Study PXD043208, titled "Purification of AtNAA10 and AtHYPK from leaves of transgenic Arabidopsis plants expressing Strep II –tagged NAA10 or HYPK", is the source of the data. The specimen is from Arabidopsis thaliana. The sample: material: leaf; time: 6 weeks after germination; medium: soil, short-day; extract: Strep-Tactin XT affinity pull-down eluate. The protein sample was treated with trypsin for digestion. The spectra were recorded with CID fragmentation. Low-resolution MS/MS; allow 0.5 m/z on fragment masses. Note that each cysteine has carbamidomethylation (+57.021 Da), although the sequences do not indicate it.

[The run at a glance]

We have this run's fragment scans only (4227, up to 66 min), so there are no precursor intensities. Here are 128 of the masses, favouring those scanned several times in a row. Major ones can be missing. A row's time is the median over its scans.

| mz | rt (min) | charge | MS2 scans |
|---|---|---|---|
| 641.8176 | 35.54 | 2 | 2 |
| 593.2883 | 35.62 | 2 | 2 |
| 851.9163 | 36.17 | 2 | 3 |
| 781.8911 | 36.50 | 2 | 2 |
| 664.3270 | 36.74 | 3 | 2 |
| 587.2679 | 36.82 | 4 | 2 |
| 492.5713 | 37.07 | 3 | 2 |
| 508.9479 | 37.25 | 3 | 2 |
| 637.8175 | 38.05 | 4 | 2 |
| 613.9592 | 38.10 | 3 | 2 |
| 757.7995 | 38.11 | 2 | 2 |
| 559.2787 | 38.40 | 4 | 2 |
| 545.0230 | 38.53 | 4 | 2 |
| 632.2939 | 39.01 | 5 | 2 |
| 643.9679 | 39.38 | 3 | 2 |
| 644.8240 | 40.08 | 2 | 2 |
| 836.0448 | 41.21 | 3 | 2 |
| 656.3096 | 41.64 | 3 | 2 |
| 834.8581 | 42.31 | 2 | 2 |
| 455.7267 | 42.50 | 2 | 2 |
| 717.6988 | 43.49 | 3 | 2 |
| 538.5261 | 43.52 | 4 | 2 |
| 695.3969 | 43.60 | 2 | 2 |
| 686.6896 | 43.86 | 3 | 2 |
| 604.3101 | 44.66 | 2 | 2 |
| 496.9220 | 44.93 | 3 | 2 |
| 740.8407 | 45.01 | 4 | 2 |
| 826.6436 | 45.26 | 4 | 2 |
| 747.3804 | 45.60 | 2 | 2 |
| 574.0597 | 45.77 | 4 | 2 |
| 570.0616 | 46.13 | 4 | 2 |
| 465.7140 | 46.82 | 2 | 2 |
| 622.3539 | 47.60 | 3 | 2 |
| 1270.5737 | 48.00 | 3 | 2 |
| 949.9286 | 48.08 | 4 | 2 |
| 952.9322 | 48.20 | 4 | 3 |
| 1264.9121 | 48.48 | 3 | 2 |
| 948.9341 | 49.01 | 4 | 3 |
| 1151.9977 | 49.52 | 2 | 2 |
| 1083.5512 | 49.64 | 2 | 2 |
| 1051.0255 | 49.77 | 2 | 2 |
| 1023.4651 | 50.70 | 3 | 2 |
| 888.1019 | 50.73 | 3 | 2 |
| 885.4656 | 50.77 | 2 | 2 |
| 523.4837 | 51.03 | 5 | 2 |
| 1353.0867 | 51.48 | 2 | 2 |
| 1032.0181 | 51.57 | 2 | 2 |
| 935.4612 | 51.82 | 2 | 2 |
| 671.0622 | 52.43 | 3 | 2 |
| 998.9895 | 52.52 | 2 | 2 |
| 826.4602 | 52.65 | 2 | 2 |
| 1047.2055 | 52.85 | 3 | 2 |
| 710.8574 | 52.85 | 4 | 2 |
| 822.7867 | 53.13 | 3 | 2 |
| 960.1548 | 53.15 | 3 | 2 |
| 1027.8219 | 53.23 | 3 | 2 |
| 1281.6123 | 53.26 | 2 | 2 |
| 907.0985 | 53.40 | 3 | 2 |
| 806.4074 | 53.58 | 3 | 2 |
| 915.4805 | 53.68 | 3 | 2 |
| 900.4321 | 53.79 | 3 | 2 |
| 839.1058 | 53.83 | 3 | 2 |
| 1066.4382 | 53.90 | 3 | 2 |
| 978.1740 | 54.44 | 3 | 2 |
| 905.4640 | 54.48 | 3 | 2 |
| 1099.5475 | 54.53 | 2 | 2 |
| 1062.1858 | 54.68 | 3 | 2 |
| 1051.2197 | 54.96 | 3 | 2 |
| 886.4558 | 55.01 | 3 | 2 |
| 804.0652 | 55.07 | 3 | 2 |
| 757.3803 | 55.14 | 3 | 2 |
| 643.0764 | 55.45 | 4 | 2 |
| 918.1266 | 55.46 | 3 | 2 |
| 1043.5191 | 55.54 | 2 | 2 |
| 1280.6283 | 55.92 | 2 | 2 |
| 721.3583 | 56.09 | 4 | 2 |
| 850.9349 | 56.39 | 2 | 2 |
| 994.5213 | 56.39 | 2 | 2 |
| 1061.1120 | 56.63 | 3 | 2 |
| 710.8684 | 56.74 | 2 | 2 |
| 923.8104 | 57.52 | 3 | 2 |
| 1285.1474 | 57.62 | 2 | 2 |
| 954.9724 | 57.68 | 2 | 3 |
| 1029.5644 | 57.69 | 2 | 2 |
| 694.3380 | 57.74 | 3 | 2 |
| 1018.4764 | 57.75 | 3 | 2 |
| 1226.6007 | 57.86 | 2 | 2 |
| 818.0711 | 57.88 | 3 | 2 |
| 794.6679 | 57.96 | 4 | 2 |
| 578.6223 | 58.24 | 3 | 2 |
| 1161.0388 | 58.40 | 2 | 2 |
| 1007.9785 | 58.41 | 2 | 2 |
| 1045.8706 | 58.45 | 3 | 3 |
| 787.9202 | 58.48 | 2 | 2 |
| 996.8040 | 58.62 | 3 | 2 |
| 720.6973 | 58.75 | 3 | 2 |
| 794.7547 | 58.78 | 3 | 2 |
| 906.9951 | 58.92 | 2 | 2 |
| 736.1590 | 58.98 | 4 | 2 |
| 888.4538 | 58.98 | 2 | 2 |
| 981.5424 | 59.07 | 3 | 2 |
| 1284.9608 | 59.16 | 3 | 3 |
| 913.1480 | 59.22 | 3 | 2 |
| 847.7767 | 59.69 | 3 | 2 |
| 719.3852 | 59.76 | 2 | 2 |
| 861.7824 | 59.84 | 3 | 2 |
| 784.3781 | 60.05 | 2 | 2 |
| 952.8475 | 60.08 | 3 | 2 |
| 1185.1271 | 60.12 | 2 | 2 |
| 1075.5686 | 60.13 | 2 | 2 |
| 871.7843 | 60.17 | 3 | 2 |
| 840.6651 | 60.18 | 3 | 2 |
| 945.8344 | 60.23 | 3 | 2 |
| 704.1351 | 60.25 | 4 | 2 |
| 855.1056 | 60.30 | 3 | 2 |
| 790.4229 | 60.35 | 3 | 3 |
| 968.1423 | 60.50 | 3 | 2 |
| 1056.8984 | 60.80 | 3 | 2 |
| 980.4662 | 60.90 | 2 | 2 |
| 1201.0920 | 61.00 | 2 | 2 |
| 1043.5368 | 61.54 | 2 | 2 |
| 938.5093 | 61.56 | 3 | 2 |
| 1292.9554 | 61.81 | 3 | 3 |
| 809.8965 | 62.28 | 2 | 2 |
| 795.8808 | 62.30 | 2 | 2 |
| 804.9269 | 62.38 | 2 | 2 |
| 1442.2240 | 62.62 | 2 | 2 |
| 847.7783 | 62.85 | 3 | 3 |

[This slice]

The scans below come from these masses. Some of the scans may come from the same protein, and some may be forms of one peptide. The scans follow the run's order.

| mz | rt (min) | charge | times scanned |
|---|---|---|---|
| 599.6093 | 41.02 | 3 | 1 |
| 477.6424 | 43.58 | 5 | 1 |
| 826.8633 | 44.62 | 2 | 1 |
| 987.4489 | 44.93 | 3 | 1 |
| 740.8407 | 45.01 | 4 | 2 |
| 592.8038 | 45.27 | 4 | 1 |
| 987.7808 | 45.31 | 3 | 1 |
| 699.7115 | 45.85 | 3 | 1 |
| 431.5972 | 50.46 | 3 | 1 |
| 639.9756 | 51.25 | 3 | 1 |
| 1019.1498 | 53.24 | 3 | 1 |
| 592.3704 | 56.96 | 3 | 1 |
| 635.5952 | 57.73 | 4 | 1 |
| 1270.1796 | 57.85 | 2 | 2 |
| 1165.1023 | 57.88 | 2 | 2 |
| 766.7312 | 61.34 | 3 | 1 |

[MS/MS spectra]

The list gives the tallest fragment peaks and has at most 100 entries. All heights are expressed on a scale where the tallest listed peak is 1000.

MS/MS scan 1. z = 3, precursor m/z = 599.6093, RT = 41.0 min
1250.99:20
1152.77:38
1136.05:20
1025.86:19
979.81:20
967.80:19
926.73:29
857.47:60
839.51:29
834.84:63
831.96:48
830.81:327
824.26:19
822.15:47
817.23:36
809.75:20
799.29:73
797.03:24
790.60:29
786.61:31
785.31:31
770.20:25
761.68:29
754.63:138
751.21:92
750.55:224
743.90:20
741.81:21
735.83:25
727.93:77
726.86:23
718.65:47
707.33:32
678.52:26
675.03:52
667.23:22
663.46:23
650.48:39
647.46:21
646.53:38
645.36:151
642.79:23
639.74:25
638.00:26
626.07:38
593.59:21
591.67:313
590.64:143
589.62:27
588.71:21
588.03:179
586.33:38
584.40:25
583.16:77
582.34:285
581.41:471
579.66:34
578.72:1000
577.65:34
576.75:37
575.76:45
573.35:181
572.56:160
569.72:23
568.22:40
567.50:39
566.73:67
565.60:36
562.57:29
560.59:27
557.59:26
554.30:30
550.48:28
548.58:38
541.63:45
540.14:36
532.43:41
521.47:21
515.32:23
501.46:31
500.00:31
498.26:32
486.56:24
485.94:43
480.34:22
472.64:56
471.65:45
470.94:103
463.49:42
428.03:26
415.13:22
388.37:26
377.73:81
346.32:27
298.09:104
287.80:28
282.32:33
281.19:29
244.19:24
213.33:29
Annotation:
ion	m/z
b2+	298.09
y6++	377.73
y8++	470.94
b4+	498.26
y5-H2O+	573.35
y5+	591.67
b5+	645.36
b5+ M+1	646.53
y13++	750.55
y6+	754.63
y14++	830.81
b7+	857.47
y10+	1152.77
Proposed peptide: HCSLM[Oxidation]PDSVYNSSRK [99%]
Protein: N-terminal acetyltransferase A complex auxiliary subunit NAA15 (NAA15, Q8VZM1)

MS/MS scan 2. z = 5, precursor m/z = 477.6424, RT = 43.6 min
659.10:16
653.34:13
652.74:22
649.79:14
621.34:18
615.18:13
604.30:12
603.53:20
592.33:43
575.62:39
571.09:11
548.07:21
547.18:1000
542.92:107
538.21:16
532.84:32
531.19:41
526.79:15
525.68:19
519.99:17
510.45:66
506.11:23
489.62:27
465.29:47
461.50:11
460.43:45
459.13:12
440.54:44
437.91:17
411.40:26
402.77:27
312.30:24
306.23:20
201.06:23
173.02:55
Annotation:
ion	m/z
b2+	201.06
y5++	306.23
y2+	312.30
y3+	411.40
y10++	603.53
Proposed peptide: SLM[Oxidation]EANKEFLGRHEDSLVHR [99%]
Protein: N-terminal acetyltransferase A complex auxiliary subunit NAA15 (NAA15, Q8VZM1)

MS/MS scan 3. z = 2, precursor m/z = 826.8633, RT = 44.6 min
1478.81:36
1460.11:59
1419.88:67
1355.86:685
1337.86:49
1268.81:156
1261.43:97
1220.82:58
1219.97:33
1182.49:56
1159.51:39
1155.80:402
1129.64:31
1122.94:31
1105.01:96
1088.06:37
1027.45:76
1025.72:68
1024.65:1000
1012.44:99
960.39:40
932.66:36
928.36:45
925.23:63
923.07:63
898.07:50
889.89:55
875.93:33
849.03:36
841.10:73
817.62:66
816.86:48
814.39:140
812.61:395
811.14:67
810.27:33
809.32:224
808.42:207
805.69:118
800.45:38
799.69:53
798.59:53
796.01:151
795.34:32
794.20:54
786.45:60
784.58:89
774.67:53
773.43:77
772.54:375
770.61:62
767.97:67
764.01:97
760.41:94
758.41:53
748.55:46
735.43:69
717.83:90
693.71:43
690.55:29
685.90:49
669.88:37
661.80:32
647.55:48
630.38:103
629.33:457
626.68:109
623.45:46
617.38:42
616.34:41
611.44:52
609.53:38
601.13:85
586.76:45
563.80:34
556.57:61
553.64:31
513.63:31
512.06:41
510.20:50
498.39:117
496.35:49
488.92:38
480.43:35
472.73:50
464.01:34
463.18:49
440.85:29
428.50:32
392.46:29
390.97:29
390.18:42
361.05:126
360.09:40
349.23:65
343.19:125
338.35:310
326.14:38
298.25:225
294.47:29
Annotation:
ion	m/z
b2+	298.25
b4-H2O+	480.43
b4+	498.39
y5-NH3+	609.53
b5-H2O+	611.44
b5+	629.33
b5+ M+1	630.38
y7+	812.61
y9+	1024.65
y9+ M+1	1025.72
y10+	1155.80
y11+	1268.81
y12-H2O+	1337.86
y12+	1355.86
b13+	1478.81
Proposed peptide: HCSLMPDSVYNSSR [99%]
Protein: N-terminal acetyltransferase A complex auxiliary subunit NAA15 (NAA15, Q8VZM1)

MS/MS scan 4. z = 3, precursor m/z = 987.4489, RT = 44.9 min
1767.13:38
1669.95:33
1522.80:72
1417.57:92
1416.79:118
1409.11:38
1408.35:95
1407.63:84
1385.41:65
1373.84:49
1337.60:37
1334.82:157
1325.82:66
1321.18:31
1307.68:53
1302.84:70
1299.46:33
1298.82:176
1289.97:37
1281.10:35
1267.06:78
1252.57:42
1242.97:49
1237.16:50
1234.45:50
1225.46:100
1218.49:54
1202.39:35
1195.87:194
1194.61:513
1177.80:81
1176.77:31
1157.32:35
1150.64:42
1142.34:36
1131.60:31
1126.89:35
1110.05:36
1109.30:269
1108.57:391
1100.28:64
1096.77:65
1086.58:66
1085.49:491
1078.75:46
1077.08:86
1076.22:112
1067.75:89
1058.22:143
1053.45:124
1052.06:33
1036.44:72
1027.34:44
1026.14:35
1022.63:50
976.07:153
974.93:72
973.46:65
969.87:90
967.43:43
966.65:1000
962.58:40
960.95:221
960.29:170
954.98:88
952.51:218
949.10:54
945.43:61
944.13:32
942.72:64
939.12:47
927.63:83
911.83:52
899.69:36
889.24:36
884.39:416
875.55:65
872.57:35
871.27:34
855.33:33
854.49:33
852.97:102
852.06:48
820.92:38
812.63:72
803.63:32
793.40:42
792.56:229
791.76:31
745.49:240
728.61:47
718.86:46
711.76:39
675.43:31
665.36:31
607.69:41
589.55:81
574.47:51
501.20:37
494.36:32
Annotation:
ion	m/z
y4+	494.36
b7+	745.49
y7+	792.56
y7+ M+1	793.40
b15++	812.63
y16++	884.39
b17++	927.63
y17++	952.51
y19++	1058.22
b20-H2O++	1076.22
y20++	1108.57
b22++	1177.80
b11+ or y22++	1194.61
b24++	1298.82
b26++ or y26-H2O++	1407.63
y26++	1416.79
y14+	1522.80
y15+	1669.95
Proposed peptide: KSNENGDTPNHPM[Oxidation]GQTELSDGQLEAFK [99%]
Protein: N-terminal acetyltransferase A complex auxiliary subunit NAA15 (NAA15, Q8VZM1)

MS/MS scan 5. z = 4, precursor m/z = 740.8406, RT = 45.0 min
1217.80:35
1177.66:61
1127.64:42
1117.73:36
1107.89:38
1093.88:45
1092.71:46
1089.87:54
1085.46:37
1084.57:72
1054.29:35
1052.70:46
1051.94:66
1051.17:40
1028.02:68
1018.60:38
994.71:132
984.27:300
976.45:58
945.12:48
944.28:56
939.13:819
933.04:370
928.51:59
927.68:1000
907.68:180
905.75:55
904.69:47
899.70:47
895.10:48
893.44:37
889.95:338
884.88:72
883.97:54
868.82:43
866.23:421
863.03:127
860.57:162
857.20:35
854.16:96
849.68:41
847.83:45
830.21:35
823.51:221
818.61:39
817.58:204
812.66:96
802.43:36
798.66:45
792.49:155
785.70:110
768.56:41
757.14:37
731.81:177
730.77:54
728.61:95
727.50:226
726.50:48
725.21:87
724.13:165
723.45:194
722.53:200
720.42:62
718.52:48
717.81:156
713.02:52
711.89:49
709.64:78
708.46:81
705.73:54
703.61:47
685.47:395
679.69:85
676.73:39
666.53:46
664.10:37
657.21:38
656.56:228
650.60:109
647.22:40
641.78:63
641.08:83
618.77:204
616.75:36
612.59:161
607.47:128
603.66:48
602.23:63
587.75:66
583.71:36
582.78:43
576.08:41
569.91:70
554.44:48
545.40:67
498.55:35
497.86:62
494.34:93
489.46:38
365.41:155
The same neutral mass as scan 4, at another charge and at about the same time. Recurring here: scan 4's b15++, b17++, y4+ and y7+.
Annotation:
ion	m/z
y3+	365.41
y4+	494.34
y5+	607.47
b18+++	656.56
b19+++	685.47
b20+++	724.13
b7-H2O+	727.50
b7-H2O+ M+1	728.61
b22+++	785.70
y7+	792.49
b15++	812.66
b23+++	823.51
b16-H2O++	854.16
b16++	863.03
b24+++	866.23
b25+++	889.95
y8+	907.68
b17++	927.68
b26+++	939.13
b18++	984.27
y9+	994.71
Proposed peptide: KSNENGDTPNHPM[Oxidation]GQTELSDGQLEAFK [98%]
Protein: N-terminal acetyltransferase A complex auxiliary subunit NAA15 (NAA15, Q8VZM1)

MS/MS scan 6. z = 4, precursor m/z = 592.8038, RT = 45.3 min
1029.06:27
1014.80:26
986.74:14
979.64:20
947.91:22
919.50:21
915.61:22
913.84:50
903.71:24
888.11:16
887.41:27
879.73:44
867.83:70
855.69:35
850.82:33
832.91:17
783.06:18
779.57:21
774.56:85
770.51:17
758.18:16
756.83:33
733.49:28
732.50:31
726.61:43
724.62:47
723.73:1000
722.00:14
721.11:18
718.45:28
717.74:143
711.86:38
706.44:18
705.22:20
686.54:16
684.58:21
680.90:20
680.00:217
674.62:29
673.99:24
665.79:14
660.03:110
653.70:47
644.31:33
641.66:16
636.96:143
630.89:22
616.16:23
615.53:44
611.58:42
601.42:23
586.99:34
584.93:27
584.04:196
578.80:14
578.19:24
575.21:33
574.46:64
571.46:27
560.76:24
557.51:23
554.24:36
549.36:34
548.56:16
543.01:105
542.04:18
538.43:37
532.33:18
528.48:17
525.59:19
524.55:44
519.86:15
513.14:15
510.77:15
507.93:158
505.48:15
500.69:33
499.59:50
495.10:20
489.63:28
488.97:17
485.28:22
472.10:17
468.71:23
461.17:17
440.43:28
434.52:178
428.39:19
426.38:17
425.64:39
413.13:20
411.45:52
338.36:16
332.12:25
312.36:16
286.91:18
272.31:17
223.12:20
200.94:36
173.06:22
Annotation:
ion	m/z
y3+	411.45
y11-H2O+++	434.52
y4+	524.55
y4+ M+1	525.59
y5+	611.58
y16+++	636.96
y11++	660.03
b12-H2O++ or y17+++	680.00
y18-H2O+++	717.74
y18+++	723.73
y6+	726.61
b7+	774.56
y7+	855.69
b15++	879.73
b8+	903.71
Proposed peptide: SLMEANKEFLGRHEDSLVHR [99%]
Protein: N-terminal acetyltransferase A complex auxiliary subunit NAA15 (NAA15, Q8VZM1)

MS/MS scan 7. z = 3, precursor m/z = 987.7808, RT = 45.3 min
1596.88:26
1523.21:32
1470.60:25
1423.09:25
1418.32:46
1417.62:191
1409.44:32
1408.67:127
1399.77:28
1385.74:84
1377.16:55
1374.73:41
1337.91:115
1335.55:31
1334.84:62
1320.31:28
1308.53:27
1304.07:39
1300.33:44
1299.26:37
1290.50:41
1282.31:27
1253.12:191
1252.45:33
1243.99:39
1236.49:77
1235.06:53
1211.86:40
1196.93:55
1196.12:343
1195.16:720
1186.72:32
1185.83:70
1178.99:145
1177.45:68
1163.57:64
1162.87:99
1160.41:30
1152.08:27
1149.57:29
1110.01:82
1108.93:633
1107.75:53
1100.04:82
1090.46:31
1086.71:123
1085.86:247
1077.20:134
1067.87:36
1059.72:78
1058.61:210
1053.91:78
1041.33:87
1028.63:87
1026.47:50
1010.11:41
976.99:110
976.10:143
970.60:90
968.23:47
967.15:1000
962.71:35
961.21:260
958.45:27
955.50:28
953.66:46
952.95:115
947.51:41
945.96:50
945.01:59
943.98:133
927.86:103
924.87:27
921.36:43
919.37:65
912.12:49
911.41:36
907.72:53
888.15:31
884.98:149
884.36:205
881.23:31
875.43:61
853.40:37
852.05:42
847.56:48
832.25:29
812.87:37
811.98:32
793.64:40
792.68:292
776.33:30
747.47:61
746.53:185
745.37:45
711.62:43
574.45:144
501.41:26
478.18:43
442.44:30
Against scan 4, the neutral mass is about 1.00 Da heavier. The peaks in common include that scan's b7+, b15++, b17++, y16++, y17++, y19++ and y20++.
Annotation:
ion	m/z
b7+	745.37
b15++	812.87
y16++	884.36
b17++	927.86
y17-H2O++	943.98
y17++	952.95
y18++	1010.11
y19++	1058.61
b20++	1085.86
y20-H2O++	1100.04
y20++	1108.93
y22++	1195.16
y11+	1236.49
y12+	1337.91
Proposed peptide: KSNENGDTPNHPM[Oxidation]GQ[Deamidated]TELSDGQLEAFK [85%]
Protein: N-terminal acetyltransferase A complex auxiliary subunit NAA15 (NAA15, Q8VZM1)

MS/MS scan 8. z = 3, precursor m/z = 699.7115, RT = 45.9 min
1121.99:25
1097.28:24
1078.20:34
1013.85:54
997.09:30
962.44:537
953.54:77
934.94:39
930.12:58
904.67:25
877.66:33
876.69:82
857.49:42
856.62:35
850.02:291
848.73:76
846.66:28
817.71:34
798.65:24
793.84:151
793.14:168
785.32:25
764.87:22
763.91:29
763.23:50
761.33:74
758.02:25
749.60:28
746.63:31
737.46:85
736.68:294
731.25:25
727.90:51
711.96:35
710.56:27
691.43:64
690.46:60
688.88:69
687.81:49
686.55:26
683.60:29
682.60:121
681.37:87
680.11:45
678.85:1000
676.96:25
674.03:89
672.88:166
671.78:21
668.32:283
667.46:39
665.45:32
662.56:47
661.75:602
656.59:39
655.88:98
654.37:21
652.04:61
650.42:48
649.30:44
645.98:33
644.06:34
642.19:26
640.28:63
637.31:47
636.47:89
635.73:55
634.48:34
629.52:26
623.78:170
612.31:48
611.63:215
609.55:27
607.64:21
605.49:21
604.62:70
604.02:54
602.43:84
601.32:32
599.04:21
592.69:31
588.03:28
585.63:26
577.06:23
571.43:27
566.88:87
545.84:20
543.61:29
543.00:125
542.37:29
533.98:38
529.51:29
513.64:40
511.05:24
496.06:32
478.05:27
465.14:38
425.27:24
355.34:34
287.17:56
Annotation:
ion	m/z
y9++	543.00
y14+++	566.88
y10-H2O++	602.43
y10++	611.63
y16+++	623.78
y17+++	661.75
y11++	668.32
y12++	736.68
y13++	793.14
y7+	857.49
b8+	876.69
b8+ M+1	877.66
b17++	962.44
Proposed peptide: DNGLLLHIHRAM[Oxidation]HAVIDR [99%]
Protein: Ribulose bisphosphate carboxylase large chain (rbcL, O03042)

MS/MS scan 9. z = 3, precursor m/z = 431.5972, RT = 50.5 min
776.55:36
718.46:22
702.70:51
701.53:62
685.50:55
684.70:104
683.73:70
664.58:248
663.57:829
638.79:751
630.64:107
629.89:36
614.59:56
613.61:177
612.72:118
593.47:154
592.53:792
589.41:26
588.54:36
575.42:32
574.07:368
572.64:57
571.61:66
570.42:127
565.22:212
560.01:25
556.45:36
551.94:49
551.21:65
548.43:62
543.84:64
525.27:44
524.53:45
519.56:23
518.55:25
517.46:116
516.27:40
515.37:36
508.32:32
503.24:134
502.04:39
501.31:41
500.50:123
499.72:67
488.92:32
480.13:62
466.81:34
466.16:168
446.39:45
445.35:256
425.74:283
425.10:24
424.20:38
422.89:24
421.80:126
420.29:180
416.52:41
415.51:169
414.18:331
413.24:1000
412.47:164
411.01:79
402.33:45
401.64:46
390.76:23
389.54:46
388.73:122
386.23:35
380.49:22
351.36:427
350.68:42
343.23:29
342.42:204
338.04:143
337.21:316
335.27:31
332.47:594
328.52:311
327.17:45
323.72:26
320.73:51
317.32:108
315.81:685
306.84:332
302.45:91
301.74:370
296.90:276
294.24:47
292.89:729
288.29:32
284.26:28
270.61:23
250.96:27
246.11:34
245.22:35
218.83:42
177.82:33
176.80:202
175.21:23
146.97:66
Annotation:
ion	m/z
y5++	296.90
b5-H2O++	306.84
b5++	315.81
y3+	317.32
y6++	332.47
b6-H2O++	342.42
b6++	351.36
y7++	388.73
precursor-H2O+++	425.74
y4+	445.35
y4+ M+1	446.39
b4-NH3+	500.50
b4-NH3+ M+1	501.31
b4+	517.46
b4+ M+1	518.55
b10-H2O++	565.22
b10++	574.07
y5+	592.53
y5+ M+1	593.47
b5+	630.64
y6+	663.57
y6+ M+1	664.58
b6+	701.53
y7+	776.55
Proposed peptide: QKFLLAFQAVK [99%]
Protein: N-terminal acetyltransferase A complex auxiliary subunit NAA15 (NAA15, Q8VZM1)

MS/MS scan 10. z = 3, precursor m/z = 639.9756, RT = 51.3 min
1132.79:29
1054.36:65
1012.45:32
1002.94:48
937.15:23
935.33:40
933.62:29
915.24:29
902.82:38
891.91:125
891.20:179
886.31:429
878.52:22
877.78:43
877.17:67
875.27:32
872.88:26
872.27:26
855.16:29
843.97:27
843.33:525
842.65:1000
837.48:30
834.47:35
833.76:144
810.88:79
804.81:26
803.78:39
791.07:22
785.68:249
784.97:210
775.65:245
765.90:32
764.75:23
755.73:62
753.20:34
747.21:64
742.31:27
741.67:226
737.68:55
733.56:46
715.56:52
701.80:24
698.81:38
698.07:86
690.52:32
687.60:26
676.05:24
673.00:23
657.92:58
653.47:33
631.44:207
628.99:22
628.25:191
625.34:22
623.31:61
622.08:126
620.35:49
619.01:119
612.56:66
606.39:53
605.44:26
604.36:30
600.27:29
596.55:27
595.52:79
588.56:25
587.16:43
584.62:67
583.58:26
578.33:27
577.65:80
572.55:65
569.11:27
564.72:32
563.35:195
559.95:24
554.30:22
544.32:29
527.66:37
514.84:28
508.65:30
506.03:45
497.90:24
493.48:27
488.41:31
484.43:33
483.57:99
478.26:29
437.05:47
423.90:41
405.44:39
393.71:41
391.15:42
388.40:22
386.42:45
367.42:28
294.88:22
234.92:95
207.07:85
Annotation:
ion	m/z
a2+	207.07
b2+	234.92
y3+	391.15
y7++	483.57
y5+	690.52
y11++	698.07
y12++	741.67
y13++	784.97
y14-H2O++ or y14-NH3++	833.76
y14++	842.65
b15++ or y15++	886.31
Proposed peptide: FSDSSVQSDM[Oxidation]KLWPFK [90%]

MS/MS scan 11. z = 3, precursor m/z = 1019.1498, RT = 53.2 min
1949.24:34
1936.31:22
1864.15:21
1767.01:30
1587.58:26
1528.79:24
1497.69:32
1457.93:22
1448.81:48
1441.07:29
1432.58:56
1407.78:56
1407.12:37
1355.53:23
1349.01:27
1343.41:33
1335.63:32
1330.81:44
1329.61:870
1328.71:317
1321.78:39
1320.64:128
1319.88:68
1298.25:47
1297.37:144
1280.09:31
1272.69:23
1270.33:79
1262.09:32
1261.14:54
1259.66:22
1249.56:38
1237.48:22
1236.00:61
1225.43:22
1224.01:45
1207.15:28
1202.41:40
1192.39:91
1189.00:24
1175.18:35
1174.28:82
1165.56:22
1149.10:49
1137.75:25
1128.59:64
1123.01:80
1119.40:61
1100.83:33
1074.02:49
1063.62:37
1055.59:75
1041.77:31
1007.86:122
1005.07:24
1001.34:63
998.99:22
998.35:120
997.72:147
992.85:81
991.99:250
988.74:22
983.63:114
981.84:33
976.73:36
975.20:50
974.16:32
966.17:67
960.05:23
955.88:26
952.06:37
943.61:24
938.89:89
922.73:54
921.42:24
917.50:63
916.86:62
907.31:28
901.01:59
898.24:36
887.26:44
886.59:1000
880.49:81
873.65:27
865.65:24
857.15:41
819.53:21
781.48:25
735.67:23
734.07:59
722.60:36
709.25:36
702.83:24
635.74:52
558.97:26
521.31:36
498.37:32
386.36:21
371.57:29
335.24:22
Annotation:
ion	m/z
y2+	335.24
y3+	498.37
b16++	873.65
y23-H2O+++	880.49
y23+++	886.59
y25+++	938.89
b19-H2O++	1007.86
y20++	1174.28
y10-NH3+	1192.39
y21++	1224.01
y23++	1329.61
y25++	1407.12
Proposed peptide: ELGVPIVM[Oxidation]HDYLTGGFTAN[Deamidated]TSLSHYCR [30%]
Protein: Ribulose bisphosphate carboxylase large chain (rbcL, O03042), if the peptide is right

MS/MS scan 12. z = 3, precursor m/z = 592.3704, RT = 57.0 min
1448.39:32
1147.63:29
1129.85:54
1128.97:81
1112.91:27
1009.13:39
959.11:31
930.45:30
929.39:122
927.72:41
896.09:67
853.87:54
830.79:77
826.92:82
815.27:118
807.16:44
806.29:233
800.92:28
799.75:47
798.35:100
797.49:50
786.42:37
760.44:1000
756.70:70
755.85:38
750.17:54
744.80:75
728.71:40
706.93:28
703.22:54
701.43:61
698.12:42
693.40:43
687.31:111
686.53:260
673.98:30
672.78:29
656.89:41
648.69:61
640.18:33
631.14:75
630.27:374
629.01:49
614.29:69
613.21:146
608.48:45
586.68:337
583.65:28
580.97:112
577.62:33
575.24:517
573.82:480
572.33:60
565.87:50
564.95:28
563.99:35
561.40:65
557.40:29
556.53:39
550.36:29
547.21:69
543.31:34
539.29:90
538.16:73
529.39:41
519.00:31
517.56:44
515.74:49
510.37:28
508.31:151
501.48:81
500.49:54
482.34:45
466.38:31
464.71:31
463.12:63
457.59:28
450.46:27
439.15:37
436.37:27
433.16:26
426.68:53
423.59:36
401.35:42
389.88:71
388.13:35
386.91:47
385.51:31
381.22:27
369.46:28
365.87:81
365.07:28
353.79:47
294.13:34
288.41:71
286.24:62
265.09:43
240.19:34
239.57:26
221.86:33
Against scan 9, the neutral mass is about 482.32 Da heavier. Shared peaks include scan 9's b6+. Shifted by that mass, divided by the ion's charge: that scan's b10++ to 815.27 (b14++ here), y4+ to 927.72 (y8+ here).
Annotation:
ion	m/z
y4+	501.48
b10++ or y10++	573.82
precursor-H2O+++	586.68
b5-NH3+	613.21
b5-NH3+ M+1	614.29
b5+ or y11++	630.27
y12++	686.53
b6+	701.43
y13++	760.44
b14++	815.27
y8+	927.72
Proposed peptide: QKFLLAFQAVKQLLK [99%]
Protein: N-terminal acetyltransferase A complex auxiliary subunit NAA15 (NAA15, Q8VZM1)

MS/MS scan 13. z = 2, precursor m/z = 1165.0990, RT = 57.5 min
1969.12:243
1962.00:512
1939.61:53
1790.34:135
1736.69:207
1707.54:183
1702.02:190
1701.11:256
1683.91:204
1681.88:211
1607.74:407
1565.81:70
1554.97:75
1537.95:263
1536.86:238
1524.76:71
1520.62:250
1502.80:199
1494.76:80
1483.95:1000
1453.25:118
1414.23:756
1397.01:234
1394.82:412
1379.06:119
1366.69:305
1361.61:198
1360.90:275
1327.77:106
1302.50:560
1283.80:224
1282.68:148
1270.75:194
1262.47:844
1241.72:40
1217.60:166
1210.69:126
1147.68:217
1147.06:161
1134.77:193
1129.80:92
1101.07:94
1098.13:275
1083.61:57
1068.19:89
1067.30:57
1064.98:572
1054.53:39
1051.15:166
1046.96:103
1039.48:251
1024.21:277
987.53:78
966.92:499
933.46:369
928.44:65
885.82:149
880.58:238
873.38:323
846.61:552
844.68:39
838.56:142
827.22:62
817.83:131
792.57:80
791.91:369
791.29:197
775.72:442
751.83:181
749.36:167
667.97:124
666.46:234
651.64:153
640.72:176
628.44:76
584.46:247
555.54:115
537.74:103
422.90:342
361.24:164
Annotation:
ion	m/z
y7+	775.72
b7-H2O+ or b15-H2O++	817.83
y8+	846.61
y9+	933.46
b8+	966.92
y19++	1064.98
y12+	1262.47
b11+	1283.80
b12+	1397.01
b13+	1483.95
y14+	1494.76
b14-H2O+	1536.86
b14-NH3+	1537.95
b14+	1554.97
y15+	1607.74
Proposed peptide: SLVKFFLMTESISAPTTEAEK [90%]
Protein: N-terminal acetyltransferase A complex auxiliary subunit NAA15 (NAA15, Q8VZM1)

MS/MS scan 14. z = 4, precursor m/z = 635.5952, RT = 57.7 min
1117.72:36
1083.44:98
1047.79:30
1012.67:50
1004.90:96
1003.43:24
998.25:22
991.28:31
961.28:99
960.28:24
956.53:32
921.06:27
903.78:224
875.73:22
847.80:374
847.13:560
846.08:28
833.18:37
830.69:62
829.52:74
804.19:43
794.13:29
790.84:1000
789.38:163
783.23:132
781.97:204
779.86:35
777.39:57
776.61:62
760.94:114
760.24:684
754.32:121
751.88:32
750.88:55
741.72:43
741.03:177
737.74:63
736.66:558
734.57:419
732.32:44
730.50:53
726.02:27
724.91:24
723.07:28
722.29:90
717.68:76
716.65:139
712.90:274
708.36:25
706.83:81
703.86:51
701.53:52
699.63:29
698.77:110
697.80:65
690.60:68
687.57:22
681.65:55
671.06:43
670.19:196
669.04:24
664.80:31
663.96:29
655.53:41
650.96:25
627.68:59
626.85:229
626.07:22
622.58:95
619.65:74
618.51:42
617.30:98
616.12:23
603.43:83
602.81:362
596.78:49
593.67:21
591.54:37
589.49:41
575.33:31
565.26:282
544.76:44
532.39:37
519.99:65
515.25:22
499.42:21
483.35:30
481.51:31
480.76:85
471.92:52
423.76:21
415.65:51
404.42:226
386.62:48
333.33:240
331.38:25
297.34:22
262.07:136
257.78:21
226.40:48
Annotation:
ion	m/z
y2+	262.07
y3+	333.33
y4+	404.42
y5+	532.39
b15+++	565.26
b16+++	602.81
b6+	701.53
b19+++	712.90
y7+	734.57
b20+++	736.66
b13++	741.03
b21+++	760.24
b22+++	789.38
b14++	790.84
b15++	847.13
b16++	903.78
b17++	961.28
b18++	1004.90
y20-H2O++	1083.44
Proposed peptide: LKDCIAVHTLLDTVLLDSQAASR [99%]
Protein: N-terminal acetyltransferase A complex auxiliary subunit NAA15 (NAA15, Q8VZM1)

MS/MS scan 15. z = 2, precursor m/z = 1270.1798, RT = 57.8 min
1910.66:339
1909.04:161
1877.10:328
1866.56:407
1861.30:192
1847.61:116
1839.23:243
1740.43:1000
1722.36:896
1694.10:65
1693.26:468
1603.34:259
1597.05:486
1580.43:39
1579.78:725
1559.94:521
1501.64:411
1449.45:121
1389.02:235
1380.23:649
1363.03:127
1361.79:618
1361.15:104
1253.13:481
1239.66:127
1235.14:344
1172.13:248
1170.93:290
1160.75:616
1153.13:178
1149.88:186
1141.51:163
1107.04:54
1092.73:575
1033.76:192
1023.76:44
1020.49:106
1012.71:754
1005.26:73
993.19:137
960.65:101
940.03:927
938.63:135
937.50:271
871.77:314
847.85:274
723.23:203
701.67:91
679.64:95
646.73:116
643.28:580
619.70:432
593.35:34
Annotation:
ion	m/z
y6+	619.70
b6+	701.67
y8+	847.85
y9+	960.65
y21++	1149.88
y11+	1160.75
b12+	1380.23
y13+	1389.02
y15+	1603.34
b15+	1693.26
b15+ M+1	1694.10
y16+	1740.43
y17+	1839.23
Proposed peptide: LKDCIAVHTLLDTVLLDSQAASR [90%]
Protein: N-terminal acetyltransferase A complex auxiliary subunit NAA15 (NAA15, Q8VZM1)

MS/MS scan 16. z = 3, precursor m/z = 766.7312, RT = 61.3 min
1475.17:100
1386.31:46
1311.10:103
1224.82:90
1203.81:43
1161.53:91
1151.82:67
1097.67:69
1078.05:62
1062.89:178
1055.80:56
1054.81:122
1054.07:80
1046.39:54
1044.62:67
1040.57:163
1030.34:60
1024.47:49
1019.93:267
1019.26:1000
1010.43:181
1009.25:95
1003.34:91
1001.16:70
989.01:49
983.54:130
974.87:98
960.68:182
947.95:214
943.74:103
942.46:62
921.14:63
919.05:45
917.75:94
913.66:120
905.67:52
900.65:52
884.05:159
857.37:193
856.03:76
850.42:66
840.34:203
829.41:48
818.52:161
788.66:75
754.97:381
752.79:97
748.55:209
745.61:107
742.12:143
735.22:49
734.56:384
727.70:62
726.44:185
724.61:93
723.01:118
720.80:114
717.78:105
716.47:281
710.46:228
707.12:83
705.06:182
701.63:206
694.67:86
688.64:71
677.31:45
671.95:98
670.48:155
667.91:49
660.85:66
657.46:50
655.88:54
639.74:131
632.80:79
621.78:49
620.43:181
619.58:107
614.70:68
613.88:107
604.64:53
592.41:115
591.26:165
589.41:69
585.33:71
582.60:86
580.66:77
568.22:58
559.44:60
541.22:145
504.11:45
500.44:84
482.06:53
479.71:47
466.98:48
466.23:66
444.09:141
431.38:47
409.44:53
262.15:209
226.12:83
Compared with scan 14, the neutral mass is about 241.18 Da lighter. Recurring here: that scan's y2+ and y7+. Moved by the same mass, divided by the ion's charge: that scan's b13++ to 620.43 (b11++ here), b15++ to 726.44 (b13++ here), b18++ to 884.05 (b16++ here).
Annotation:
ion	m/z
y2+	262.15
b5+	559.44
y6+	619.58
b11++	620.43
y7-H2O+	716.47
b13++	726.44
y7+	734.56
b16++	884.05
y9+	960.68
b18-H2O++	974.87
b18++	983.54
y19-H2O++	1003.34
b19++	1019.26
b20++	1062.89
Proposed peptide: DCIAVHTLLDTVLLDSQAASR [99%]
Protein: N-terminal acetyltransferase A complex auxiliary subunit NAA15 (NAA15, Q8VZM1)

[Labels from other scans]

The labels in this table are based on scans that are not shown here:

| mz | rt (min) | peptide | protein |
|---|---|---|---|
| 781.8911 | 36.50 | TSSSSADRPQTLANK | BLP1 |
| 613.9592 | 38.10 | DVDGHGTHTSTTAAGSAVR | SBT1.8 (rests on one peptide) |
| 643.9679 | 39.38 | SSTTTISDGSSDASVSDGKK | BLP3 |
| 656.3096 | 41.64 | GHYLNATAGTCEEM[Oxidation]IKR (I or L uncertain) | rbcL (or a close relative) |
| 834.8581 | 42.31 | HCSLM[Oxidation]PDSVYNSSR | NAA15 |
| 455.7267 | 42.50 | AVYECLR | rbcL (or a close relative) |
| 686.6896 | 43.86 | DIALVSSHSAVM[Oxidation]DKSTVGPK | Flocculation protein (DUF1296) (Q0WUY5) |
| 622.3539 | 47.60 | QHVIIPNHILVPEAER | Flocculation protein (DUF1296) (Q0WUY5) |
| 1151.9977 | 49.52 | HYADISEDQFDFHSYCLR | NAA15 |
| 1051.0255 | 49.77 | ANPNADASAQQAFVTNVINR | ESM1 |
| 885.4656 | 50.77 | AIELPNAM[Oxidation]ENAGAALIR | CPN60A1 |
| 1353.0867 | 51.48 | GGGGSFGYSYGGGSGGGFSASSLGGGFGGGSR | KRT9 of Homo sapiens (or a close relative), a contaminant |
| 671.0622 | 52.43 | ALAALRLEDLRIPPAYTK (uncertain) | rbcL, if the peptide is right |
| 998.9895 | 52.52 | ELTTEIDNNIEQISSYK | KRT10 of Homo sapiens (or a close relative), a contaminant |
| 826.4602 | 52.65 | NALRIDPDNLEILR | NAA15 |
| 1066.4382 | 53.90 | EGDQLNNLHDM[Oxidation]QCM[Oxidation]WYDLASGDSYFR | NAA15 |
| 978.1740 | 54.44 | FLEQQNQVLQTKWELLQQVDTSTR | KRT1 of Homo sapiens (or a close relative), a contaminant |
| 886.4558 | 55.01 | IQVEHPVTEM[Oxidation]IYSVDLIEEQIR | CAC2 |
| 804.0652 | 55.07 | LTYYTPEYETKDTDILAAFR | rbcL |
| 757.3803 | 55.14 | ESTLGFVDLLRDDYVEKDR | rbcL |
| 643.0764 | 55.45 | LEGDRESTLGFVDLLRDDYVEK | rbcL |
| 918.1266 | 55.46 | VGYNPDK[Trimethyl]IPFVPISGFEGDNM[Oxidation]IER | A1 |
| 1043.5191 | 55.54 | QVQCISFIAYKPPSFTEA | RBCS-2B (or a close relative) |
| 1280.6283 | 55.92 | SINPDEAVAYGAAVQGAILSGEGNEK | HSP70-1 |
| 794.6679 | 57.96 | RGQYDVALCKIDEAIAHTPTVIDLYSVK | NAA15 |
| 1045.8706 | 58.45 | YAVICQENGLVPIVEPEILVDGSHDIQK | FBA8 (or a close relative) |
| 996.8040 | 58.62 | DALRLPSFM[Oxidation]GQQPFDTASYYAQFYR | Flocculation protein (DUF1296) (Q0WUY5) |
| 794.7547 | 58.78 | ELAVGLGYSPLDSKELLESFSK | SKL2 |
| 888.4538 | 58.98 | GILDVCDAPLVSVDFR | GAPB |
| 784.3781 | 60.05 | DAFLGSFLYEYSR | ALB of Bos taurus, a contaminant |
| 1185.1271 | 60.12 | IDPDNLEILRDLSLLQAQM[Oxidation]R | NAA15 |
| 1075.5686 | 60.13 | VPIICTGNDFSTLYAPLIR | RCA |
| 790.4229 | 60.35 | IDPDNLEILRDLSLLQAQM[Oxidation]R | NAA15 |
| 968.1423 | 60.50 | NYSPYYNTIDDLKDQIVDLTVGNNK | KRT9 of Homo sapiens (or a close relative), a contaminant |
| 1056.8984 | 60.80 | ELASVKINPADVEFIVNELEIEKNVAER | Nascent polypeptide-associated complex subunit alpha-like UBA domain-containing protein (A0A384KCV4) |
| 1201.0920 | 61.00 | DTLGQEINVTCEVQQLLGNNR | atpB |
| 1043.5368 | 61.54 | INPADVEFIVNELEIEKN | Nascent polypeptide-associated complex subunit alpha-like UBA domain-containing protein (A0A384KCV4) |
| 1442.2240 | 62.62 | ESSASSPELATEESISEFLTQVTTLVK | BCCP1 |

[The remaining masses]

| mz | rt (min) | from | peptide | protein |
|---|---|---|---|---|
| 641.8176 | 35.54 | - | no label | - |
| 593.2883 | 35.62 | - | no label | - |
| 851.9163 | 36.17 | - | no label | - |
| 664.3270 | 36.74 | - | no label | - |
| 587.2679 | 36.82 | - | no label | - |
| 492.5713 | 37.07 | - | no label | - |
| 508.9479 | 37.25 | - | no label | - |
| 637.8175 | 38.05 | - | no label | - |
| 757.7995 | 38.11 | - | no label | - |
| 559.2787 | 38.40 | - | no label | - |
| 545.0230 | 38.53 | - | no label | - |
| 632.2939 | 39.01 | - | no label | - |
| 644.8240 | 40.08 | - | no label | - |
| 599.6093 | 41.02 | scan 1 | HCSLM[Oxidation]PDSVYNSSRK | NAA15 |
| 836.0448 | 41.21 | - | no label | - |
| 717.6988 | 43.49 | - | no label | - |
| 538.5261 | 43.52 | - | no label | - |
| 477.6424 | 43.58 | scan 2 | SLM[Oxidation]EANKEFLGRHEDSLVHR | NAA15 |
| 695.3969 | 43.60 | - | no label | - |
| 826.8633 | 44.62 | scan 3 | HCSLMPDSVYNSSR | NAA15 |
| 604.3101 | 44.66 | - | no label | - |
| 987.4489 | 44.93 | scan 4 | KSNENGDTPNHPM[Oxidation]GQTELSDGQLEAFK | NAA15 |
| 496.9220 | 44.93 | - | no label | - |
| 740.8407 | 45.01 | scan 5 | KSNENGDTPNHPM[Oxidation]GQTELSDGQLEAFK | NAA15 |
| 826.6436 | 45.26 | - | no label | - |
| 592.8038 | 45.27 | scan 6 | SLMEANKEFLGRHEDSLVHR | NAA15 |
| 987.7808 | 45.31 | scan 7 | KSNENGDTPNHPM[Oxidation]GQ[Deamidated]TELSDGQLEAFK | NAA15 |
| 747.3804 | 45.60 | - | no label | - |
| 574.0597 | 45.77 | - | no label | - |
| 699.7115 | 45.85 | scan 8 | DNGLLLHIHRAM[Oxidation]HAVIDR | rbcL |
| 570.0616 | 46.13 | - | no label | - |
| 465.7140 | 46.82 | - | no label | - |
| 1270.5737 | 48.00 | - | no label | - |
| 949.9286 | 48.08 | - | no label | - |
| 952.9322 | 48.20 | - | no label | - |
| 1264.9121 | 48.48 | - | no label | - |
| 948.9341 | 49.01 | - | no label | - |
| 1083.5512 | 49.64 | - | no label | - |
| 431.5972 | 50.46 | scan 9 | QKFLLAFQAVK | NAA15 |
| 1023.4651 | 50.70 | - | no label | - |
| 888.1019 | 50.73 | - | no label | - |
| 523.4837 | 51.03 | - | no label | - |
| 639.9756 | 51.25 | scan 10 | FSDSSVQSDM[Oxidation]KLWPFK | - |
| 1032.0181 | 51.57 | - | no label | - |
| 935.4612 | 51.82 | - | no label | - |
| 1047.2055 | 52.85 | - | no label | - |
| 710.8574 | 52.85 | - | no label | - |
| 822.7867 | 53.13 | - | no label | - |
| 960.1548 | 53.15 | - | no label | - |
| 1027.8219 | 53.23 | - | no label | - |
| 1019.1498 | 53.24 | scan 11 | ELGVPIVM[Oxidation]HDYLTGGFTAN[Deamidated]TSLSHYCR (only a guess) | rbcL, if the peptide is right |
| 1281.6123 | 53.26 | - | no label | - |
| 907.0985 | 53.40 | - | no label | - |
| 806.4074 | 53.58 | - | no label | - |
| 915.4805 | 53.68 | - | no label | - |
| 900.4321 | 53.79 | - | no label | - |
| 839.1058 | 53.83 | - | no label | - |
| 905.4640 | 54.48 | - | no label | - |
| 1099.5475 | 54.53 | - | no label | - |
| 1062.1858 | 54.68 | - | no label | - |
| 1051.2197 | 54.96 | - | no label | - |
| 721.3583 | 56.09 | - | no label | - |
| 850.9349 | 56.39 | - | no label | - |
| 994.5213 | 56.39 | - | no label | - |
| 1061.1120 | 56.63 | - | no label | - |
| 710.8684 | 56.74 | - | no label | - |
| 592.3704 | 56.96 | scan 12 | QKFLLAFQAVKQLLK | NAA15 |
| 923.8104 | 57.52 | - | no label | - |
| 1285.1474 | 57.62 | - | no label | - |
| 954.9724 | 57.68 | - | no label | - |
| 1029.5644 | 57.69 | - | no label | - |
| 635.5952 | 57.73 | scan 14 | LKDCIAVHTLLDTVLLDSQAASR | NAA15 |
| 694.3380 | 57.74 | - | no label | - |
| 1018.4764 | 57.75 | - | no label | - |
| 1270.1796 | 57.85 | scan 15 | LKDCIAVHTLLDTVLLDSQAASR | NAA15 |
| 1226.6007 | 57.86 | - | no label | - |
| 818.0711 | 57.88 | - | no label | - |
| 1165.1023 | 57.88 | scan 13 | SLVKFFLMTESISAPTTEAEK | NAA15 |
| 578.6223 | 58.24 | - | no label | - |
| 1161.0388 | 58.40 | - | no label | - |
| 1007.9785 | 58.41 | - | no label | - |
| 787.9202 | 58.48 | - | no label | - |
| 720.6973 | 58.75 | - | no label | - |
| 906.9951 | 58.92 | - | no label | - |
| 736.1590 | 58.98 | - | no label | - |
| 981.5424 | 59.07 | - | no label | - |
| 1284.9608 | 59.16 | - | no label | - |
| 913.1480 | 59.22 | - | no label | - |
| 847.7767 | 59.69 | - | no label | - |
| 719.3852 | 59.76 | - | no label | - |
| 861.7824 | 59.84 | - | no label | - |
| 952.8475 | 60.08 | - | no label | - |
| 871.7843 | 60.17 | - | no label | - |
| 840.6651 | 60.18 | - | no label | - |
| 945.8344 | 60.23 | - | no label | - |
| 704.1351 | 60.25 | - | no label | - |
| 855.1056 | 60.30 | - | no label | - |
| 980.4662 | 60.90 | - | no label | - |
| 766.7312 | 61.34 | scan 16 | DCIAVHTLLDTVLLDSQAASR | NAA15 |
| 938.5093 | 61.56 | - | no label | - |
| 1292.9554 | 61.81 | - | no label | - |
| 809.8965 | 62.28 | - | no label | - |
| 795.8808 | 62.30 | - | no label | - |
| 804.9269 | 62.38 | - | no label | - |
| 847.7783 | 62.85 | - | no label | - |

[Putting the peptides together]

- Scans 1, 2, 3, 4, 5, 6, 7, 9, 12, 13, 14, 15 and 16: 9 peptides of N-terminal acetyltransferase A complex auxiliary subunit NAA15 (NAA15, Q8VZM1). These scans cover residues 682-696, 707-727, 747-766, 810-832 and 851-891 of its 897 residues.